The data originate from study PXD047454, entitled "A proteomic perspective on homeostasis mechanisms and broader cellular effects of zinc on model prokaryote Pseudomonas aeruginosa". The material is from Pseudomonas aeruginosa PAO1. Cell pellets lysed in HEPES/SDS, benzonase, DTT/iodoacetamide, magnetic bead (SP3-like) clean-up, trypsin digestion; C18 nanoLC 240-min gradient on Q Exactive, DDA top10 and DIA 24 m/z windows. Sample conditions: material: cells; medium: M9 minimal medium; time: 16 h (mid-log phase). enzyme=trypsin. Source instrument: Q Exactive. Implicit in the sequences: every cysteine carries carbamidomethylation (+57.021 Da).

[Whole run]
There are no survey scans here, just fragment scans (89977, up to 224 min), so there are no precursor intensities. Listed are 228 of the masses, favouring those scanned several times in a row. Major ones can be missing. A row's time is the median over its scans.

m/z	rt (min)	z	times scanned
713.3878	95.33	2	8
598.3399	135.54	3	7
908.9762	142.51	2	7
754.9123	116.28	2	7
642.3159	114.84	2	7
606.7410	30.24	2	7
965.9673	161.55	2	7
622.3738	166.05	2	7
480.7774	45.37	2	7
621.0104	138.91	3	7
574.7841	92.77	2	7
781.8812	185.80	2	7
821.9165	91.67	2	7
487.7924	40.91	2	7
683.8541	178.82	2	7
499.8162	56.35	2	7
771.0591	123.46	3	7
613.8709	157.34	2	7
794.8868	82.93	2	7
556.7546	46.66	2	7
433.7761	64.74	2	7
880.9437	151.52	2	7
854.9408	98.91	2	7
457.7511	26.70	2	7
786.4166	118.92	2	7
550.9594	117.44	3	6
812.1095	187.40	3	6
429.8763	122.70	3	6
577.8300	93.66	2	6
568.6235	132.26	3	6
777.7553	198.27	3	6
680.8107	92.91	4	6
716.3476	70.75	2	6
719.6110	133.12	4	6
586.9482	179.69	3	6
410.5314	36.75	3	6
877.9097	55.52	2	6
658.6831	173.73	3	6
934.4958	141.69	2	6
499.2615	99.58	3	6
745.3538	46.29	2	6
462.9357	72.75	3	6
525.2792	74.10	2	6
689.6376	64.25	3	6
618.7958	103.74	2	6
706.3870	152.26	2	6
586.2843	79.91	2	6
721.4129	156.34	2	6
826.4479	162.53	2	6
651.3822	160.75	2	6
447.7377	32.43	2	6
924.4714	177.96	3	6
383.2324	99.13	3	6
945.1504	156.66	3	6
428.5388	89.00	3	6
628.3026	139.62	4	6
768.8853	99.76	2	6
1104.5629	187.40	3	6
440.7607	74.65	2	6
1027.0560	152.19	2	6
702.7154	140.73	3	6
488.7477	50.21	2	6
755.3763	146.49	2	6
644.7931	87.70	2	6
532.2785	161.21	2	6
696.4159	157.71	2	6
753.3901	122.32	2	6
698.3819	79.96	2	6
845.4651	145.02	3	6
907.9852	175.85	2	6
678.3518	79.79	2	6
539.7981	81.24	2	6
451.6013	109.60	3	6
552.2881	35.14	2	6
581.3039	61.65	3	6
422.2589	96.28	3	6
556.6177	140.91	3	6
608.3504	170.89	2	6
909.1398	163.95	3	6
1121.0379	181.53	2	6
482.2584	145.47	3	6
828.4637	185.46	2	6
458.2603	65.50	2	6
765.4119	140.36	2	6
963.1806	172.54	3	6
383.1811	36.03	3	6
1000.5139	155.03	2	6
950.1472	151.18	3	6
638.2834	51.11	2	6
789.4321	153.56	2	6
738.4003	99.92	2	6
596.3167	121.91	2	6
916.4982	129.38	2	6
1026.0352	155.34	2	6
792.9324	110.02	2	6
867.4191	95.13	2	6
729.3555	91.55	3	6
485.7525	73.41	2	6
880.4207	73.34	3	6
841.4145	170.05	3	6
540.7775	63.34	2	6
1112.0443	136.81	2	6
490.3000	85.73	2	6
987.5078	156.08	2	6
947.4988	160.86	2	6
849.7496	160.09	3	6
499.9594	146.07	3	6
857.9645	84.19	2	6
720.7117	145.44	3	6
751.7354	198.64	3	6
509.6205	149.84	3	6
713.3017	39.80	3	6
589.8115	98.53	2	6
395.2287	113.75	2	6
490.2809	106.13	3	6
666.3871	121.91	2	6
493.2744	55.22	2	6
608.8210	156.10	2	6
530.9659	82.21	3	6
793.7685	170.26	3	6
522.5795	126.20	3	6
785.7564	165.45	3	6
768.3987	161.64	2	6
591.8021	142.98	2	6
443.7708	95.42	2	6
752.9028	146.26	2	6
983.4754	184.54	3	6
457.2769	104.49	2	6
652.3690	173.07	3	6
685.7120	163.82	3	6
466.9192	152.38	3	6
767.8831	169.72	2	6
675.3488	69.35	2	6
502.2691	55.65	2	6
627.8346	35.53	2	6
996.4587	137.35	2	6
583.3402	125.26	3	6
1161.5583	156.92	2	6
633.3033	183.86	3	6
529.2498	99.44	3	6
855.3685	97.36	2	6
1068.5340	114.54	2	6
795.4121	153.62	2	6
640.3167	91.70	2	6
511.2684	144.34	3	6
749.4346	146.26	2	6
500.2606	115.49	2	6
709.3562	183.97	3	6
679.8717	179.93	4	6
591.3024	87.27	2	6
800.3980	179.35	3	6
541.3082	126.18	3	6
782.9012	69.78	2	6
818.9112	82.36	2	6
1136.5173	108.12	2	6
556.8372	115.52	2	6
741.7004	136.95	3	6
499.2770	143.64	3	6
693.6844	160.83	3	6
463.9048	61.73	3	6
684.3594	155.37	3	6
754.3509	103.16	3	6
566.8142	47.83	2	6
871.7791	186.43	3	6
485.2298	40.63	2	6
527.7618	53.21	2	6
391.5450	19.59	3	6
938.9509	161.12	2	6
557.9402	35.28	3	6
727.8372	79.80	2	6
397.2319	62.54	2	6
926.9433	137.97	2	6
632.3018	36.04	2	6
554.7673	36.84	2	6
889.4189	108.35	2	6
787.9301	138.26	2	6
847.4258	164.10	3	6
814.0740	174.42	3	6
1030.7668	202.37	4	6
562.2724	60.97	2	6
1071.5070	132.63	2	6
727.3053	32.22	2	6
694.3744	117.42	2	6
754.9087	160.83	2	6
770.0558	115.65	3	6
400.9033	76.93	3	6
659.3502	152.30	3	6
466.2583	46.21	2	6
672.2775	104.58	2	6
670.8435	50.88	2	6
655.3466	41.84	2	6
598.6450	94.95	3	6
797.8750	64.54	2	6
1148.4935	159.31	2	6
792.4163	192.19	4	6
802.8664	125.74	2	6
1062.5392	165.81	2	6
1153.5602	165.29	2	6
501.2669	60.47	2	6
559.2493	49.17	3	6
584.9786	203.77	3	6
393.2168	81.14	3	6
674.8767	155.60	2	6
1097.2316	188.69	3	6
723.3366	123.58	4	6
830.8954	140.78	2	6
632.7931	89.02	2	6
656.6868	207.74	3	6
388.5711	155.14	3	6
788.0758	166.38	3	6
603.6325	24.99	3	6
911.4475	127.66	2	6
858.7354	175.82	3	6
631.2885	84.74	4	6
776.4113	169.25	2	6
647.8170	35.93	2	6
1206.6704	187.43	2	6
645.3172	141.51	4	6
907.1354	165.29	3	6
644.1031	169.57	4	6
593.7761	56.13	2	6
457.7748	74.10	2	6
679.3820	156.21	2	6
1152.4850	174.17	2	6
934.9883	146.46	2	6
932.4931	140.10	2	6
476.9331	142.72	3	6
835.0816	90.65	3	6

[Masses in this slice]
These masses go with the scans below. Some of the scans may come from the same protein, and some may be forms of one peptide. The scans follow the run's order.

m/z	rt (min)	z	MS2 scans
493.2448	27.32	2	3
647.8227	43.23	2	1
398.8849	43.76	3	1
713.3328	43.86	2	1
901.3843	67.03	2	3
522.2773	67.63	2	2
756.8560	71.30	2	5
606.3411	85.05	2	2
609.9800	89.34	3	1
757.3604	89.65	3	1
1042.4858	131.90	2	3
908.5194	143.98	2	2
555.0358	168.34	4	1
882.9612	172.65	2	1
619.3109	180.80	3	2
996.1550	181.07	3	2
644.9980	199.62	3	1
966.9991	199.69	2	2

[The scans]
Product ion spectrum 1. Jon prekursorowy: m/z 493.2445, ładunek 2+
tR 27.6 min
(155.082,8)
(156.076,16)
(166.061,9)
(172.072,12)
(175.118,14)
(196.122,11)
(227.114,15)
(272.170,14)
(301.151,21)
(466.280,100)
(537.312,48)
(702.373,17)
Peak identities: y1 (175.118), y2 (272.170), y4 (466.280), y5 (537.312), b2 (172.072)
Hits: {"NGGGYAPPPR": 0.99}
From: Outer membrane lipoprotein (PA3317, Q9HYS7)

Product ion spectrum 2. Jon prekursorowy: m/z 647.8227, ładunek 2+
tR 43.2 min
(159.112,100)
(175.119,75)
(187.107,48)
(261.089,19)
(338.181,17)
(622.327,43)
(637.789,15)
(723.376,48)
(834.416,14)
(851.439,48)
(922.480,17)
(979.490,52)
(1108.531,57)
Peak identities: y1 (175.119), y2 (338.181), y5 (622.327), y6 (723.376), y7 (851.439), y8 (922.480), y9 (979.490), y10 (1108.531), b2 (187.107), y7-NH3 (834.416), a2 (159.112)
Hits: {"SVEGAQTGQVYR": 0.99}
From: Probable short-chain dehydrogenase (PA1066, Q9I4Q8)

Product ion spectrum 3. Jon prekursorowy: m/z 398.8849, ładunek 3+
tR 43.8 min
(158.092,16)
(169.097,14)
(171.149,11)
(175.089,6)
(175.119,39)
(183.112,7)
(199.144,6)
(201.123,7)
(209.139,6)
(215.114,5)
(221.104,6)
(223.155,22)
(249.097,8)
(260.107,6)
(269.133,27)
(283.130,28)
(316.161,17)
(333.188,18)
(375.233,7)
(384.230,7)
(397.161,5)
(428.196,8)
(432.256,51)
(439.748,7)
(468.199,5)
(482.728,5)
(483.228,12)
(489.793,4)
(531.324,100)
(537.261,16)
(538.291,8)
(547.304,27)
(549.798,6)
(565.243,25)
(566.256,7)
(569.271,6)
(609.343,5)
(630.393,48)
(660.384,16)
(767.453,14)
Peak identities: y1 (175.119), y3 (333.188), y4 (432.256), y5 (531.324), y6 (630.393), y7 (767.453), y7++ (384.230), b2 (169.097), b4 (428.196), b5++ (283.130), y1-NH3 (158.092), y2-NH3 (215.114), y3-NH3 (316.161), y8-NH3++ (439.748), VV-CO internal (171.149), VT-H2O internal (183.112), VV internal (199.144), VT internal (201.123), MQ internal (260.107), AMQH internal (468.199)
Hits: {"PAMQHVVVTGR": 0.99}
From: corrinoid adenosyltransferase (DT376_27295, A0A367M2X3)

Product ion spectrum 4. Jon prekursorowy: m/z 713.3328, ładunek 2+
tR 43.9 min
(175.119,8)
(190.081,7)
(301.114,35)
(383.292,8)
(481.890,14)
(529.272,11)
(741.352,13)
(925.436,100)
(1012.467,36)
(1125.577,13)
Peak identities: y1 (175.119), y4 (529.272), y6 (741.352), y8 (925.436), y9 (1012.467), b3 (301.114)
Hits: {"DGQLSPSPDEQPR": 0.99}
From: Renalase (PA4657, Q9HVD5)

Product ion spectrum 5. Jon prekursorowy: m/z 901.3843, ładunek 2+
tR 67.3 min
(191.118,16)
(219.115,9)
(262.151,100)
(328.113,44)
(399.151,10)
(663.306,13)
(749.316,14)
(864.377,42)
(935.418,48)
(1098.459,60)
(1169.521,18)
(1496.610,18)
Peak identities: y2 (262.151), y7 (663.306), y9 (864.377), y10 (935.418), y11 (1098.459), y12 (1169.521), y15 (1496.610), b2 (219.115), a2 (191.118), PDD internal (328.113), PDDA internal (399.151)
Hits: {"FASPDDAYASNSAAGDSR": 0.90}
From: Outer membrane lipoprotein (PA3317, Q9HYS7)

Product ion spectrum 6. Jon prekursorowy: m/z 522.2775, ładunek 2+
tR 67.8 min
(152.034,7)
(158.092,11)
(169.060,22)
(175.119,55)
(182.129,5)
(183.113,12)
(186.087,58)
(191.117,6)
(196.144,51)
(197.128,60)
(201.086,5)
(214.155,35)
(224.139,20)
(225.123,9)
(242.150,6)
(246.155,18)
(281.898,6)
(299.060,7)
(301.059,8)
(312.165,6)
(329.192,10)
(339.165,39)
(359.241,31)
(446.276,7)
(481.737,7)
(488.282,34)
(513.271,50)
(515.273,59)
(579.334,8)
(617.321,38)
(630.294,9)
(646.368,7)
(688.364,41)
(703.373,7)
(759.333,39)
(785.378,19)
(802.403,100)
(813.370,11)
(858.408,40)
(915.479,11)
Peak identities: y1 (175.119), y2 (246.155), y3 (359.241), y4 (488.282), y5 (617.321), y6 (688.364), y7 (802.403), y8 (915.479), b2 (242.150), y1-NH3 (158.092), y7-NH3 (785.378), b2-H2O (224.139), b2-NH3 (225.123), b3-NH3 (339.165), a2 (214.155), prec-H2O++ (513.271), NA internal (186.087), AE internal (201.086)
Hits: {"QLNAEELAR": 0.99}
From: Homocysteine synthase (metY, Q9HUE4)

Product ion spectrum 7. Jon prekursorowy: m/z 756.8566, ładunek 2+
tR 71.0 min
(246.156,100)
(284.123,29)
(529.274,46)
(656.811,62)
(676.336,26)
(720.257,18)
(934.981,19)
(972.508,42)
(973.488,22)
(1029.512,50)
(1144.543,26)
Peak identities: y2 (246.156), y5 (529.274), y6 (676.336), y9 (972.508), y10 (1029.512), y11 (1144.543), y13++ (656.811), PAD internal (284.123)
Hits: {"EAPADGPQAFPADAR": 0.99}
From: Outer membrane lipoprotein (PA3317, Q9HYS7)

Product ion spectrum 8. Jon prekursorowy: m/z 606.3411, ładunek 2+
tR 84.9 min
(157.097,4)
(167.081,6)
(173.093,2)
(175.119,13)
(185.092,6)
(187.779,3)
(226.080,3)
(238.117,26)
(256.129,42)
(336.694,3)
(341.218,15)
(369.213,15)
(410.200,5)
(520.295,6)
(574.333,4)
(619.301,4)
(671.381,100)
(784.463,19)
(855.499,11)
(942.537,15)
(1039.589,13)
Peak identities: y1 (175.119), y5 (574.333), y6 (671.381), y7 (784.463), y8 (855.499), y9 (942.537), y10 (1039.589), y10++ (520.295), b2 (173.093), b5-H2O (410.200), PS-CO internal (157.097), PS-H2O internal (167.081), PS internal (185.092), PSA-H2O internal (238.117), PSA internal (256.129), PSAL internal (369.213)
Hits: {"ATPSALPSALQR": 0.99}
From: Undecaprenyl-phosphate 4-deoxy-4-formamido-L-arabinose transferase (arnC, Q9HY64)

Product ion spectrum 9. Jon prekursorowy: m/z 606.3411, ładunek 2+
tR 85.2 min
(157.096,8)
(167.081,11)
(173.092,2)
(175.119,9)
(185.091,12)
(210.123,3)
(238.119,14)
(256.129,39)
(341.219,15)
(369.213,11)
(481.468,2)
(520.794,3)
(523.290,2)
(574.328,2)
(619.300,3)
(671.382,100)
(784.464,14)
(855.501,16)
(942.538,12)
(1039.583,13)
Same precursor as scan 8 and at about the same time. The peaks in common include scan 8's b2, y1, y5, y6, y7, y8, y9 and y10.
Peak identities: y1 (175.119), y5 (574.328), y6 (671.382), y7 (784.464), y8 (855.501), y9 (942.538), y10 (1039.583), b2 (173.092), b6-H2O (523.290), PS-CO internal (157.096), PS-H2O internal (167.081), PS internal (185.091), PSA-H2O internal (238.119), PSA internal (256.129), PSAL internal (369.213)
Hits: {"ATPSALPSALQR": 0.99}
From: Undecaprenyl-phosphate 4-deoxy-4-formamido-L-arabinose transferase (arnC, Q9HY64)

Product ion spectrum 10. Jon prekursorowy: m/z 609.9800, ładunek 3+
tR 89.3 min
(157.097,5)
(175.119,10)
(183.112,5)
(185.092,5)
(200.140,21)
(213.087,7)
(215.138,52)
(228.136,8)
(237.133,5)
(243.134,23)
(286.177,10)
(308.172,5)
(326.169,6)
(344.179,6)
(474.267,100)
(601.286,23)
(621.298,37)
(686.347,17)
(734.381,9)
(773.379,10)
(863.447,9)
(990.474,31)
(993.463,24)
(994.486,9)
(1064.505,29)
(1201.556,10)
Peak identities: y1 (175.119), y4 (474.267), y6 (686.347), y7 (773.379), y9 (993.463), y10 (1064.505), y11 (1201.556), y11++ (601.286), b2 (243.134), b3 (344.179), b3-H2O (326.169), a2 (215.138), SP-CO internal (157.097), SP internal (185.092), PD internal (213.087), VH internal (237.133), TLA internal (286.177), AVH internal (308.172)
Hits: {"LETLAVHAGYSPDPTTR": 0.99}
From: Homocysteine synthase (metY, Q9HUE4)

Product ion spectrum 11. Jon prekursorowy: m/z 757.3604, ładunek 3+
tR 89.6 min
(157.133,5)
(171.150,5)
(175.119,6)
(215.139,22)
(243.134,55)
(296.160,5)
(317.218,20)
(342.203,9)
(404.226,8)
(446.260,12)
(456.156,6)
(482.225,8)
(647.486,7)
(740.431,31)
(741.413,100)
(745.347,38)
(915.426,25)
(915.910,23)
Peak identities: y1 (175.119), y3 (404.226), y6 (745.347), b2 (243.134), b3 (342.203), a2 (215.139)
Hits: {"LEVVTDCSQSVHGIPEDTQR": 0.90}
From: UPF0033 domain-containing protein (PA3632, Q9HXZ8)

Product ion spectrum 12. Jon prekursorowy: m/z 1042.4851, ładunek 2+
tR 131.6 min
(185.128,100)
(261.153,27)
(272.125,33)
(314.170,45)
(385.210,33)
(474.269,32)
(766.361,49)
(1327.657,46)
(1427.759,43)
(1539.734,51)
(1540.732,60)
Peak identities: y3 (261.153), y5 (474.269), y7 (766.361), y12 (1327.657), y14 (1539.734), b2 (185.128), b3 (314.170), b4 (385.210), AEA internal (272.125), y14 isotope (1540.732)
Hits: {"LAEACPDGIDIYYENVGGK": 0.90}
From: Enoyl reductase (ER) domain-containing protein (PA2197, Q9I1S0)

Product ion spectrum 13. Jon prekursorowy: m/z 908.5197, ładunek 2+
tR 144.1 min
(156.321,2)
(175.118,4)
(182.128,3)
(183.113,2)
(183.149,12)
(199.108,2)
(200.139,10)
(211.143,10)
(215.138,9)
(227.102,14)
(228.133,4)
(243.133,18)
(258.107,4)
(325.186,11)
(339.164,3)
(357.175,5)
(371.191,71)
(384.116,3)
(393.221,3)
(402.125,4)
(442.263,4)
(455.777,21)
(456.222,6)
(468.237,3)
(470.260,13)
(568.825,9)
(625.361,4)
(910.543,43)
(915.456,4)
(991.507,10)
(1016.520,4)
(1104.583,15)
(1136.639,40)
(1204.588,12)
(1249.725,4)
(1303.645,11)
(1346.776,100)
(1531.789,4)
Peak identities: y1 (175.118), y9 (910.543), y9++ (455.777), y11 (1136.639), y11++ (568.825), y12 (1249.725), y12++ (625.361), y13 (1346.776), b2 (243.133), b3 (371.191), b4 (470.260), a2 (215.138), a4 (442.263), PL-CO internal (183.149), PE-CO internal (199.108), QV-CO internal (200.139), PL internal (211.143), PE internal (227.102), QV internal (228.133), EQ internal (258.107), QVP internal (325.186), EQV-H2O internal (339.164), EQV internal (357.175)
Hits: {"IEQVPLPEPGAGQVLLR": 0.90}
From: Enoyl reductase (ER) domain-containing protein (PA2197, Q9I1S0)

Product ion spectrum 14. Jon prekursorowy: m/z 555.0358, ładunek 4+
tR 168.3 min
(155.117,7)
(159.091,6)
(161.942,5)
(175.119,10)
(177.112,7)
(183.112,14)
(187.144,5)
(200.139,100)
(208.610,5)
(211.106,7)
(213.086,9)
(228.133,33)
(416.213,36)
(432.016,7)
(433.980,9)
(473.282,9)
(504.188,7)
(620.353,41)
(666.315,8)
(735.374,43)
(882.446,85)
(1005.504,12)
Peak identities: no assignments
Hits: unassigned

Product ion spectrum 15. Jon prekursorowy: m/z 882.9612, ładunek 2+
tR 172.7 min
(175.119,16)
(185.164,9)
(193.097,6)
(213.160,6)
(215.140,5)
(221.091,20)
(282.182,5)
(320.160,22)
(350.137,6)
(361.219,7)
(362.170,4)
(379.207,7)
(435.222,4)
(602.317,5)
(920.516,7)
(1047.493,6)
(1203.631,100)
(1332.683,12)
Peak identities: y1 (175.119), y3 (379.207), y8 (920.516), y11 (1203.631), y11++ (602.317), y12 (1332.683), b2 (221.091), b3 (320.160), a2 (193.097), VL-CO internal (185.164), VL internal (213.160)
Hits: {"GYVLEPGESLVIEGFR": 0.90}
From: Outer membrane lipoprotein (PA3317, Q9HYS7)

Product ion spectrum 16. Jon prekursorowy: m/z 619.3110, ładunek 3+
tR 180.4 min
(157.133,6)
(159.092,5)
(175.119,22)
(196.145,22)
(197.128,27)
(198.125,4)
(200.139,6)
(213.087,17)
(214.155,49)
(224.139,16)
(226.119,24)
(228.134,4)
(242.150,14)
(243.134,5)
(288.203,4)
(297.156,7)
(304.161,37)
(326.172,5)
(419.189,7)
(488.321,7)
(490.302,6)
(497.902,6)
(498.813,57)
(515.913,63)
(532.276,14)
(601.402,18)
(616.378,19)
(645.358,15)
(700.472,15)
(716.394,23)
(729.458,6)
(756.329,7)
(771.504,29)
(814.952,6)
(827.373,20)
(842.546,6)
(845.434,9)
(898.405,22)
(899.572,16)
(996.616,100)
Peak identities: y1 (175.119), y2 (304.161), y3 (419.189), y4 (532.276), y5 (645.358), y6 (716.394), y7 (845.434), b7 (756.329), b8 (827.373), b9 (898.405), VAA internal (242.150)
Hits: {"FAAHDDVAALEALIDER": 0.99}
From: Homocysteine synthase (metY, Q9HUE4)

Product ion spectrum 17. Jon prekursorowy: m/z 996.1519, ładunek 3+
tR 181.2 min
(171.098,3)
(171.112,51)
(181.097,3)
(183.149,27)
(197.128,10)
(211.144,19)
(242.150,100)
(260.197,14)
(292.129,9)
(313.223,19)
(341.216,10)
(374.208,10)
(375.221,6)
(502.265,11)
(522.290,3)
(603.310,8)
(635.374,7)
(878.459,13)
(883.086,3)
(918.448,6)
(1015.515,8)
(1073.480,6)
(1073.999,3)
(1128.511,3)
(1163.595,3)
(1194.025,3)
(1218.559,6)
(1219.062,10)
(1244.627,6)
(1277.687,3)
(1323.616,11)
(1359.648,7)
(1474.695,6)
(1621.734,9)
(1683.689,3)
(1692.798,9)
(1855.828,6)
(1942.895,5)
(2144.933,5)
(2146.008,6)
Peak identities: y2 (260.197), y3 (375.221), y4 (522.290), y5 (635.374), y8 (878.459), y9 (1015.515), y11 (1244.627), y12 (1359.648), y13 (1474.695), y14 (1621.734), y15 (1692.798), y16 (1855.828), y17 (1942.895), y21++ (1218.559), y23++ (1323.616), b2 (171.112), b3 (242.150), b4 (341.216), y20-NH3++ (1128.511), a4 (313.223), PI-CO internal (183.149), VP internal (197.128), PI internal (211.144), YQ internal (292.129), PIY internal (374.208), PIYQ internal (502.265), PIYQT internal (603.310), y21++ isotope (1219.062)
Hits: {"AVAVPIYQTTSYAFDDTQHGADLFDLK": 0.99}
From: Homocysteine synthase (metY, Q9HUE4)

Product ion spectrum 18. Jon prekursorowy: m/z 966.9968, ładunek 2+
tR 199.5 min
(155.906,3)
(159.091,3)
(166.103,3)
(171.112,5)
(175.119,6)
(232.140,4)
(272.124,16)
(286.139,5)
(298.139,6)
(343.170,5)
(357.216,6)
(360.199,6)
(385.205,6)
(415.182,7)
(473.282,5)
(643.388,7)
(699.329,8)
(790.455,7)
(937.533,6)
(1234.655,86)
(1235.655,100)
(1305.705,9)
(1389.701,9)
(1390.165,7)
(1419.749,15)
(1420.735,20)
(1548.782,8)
Peak identities: y1 (175.119), y2 (232.140), y3 (360.199), y4 (473.282), y6 (643.388), y7 (790.455), y11 (1234.655), y12 (1305.705), y14 (1548.782), b3 (272.124), b4 (385.205), b7 (699.329), y3-NH3 (343.170), a4 (357.216), GL internal (171.112), DGL internal (286.139), APE internal (298.139), DGLE internal (415.182), y11 isotope (1235.655)
Hits: {"VDGLENAPEAFFGLLQGR": 0.99}
From: Enoyl reductase (ER) domain-containing protein (PA2197, Q9I1S0)

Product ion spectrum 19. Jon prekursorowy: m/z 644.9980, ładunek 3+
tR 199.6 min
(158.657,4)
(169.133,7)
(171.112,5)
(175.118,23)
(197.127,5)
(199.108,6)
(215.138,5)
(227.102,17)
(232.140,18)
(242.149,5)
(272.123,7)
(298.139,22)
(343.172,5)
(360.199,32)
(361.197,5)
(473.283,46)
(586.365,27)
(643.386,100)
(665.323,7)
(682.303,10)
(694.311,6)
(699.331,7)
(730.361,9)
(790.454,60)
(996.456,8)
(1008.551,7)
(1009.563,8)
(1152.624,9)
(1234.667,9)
Same neutral mass as scan 18, at another charge and at about the same time. The peaks in common include that scan's b7, y1, y2, y3, y4, y6, y7 and y11.
Peak identities: y1 (175.118), y2 (232.140), y3 (360.199), y4 (473.283), y5 (586.365), y6 (643.386), y7 (790.454), y9 (1008.551), y11 (1234.667), b3 (272.123), b7 (699.331), b10 (996.456), y3-NH3 (343.172), b7-NH3 (682.303), GL internal (171.112), PE-CO internal (199.108), PE internal (227.102), LQ internal (242.149), APE internal (298.139), y9 isotope (1009.563)
Hits: {"VDGLENAPEAFFGLLQGR": 0.99}
From: Enoyl reductase (ER) domain-containing protein (PA2197, Q9I1S0)

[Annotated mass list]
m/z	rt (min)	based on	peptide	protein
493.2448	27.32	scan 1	NGGGYAPPPR	Outer membrane lipoprotein (Q9HYS7)
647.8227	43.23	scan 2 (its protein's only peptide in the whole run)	SVEGAQTGQVYR	Probable short-chain dehydrogenase (Q9I4Q8) (rests on one peptide)
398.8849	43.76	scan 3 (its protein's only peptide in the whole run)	PAMQHVVVTGR	corrinoid adenosyltransferase (A0A367M2X3) (rests on one peptide)
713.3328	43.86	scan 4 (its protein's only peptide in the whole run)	DGQLSPSPDEQPR	Renalase (Q9HVD5) (rests on one peptide)
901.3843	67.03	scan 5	FASPDDAYASNSAAGDSR	Outer membrane lipoprotein (Q9HYS7)
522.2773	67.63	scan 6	QLNAEELAR	metY
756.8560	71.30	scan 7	EAPADGPQAFPADAR	Outer membrane lipoprotein (Q9HYS7)
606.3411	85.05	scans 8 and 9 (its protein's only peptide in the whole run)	ATPSALPSALQR	arnC (rests on one peptide)
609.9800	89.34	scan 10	LETLAVHAGYSPDPTTR	metY
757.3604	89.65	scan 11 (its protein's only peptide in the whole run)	LEVVTDCSQSVHGIPEDTQR	UPF0033 domain-containing protein (Q9HXZ8) (rests on one peptide)
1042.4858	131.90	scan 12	LAEACPDGIDIYYENVGGK	Enoyl reductase (ER) domain-containing protein (Q9I1S0)
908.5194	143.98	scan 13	IEQVPLPEPGAGQVLLR	Enoyl reductase (ER) domain-containing protein (Q9I1S0)
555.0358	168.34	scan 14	unlabelled	-
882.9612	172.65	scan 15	GYVLEPGESLVIEGFR	Outer membrane lipoprotein (Q9HYS7)
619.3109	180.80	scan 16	FAAHDDVAALEALIDER	metY
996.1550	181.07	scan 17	AVAVPIYQTTSYAFDDTQHGADLFDLK	metY
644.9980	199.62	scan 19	VDGLENAPEAFFGLLQGR	Enoyl reductase (ER) domain-containing protein (Q9I1S0)
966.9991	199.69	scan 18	VDGLENAPEAFFGLLQGR	Enoyl reductase (ER) domain-containing protein (Q9I1S0)

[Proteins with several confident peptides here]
- Scans 1, 5, 7 and 15: 4 peptides of Outer membrane lipoprotein (PA3317, Q9HYS7). These scans cover residues 152-167, 178-195 and 215-239 of its 242 residues.
- Scans 6, 10, 16 and 17: 4 peptides of Homocysteine synthase (metY, Q9HUE4). These scans cover residues 3-46, 127-143 and 384-392 of its 425 residues.
- Scans 12, 13, 18 and 19: 3 peptides of Enoyl reductase (ER) domain-containing protein (PA2197, Q9I1S0). These scans cover residues 28-44, 211-229 and 315-332 of its 345 residues.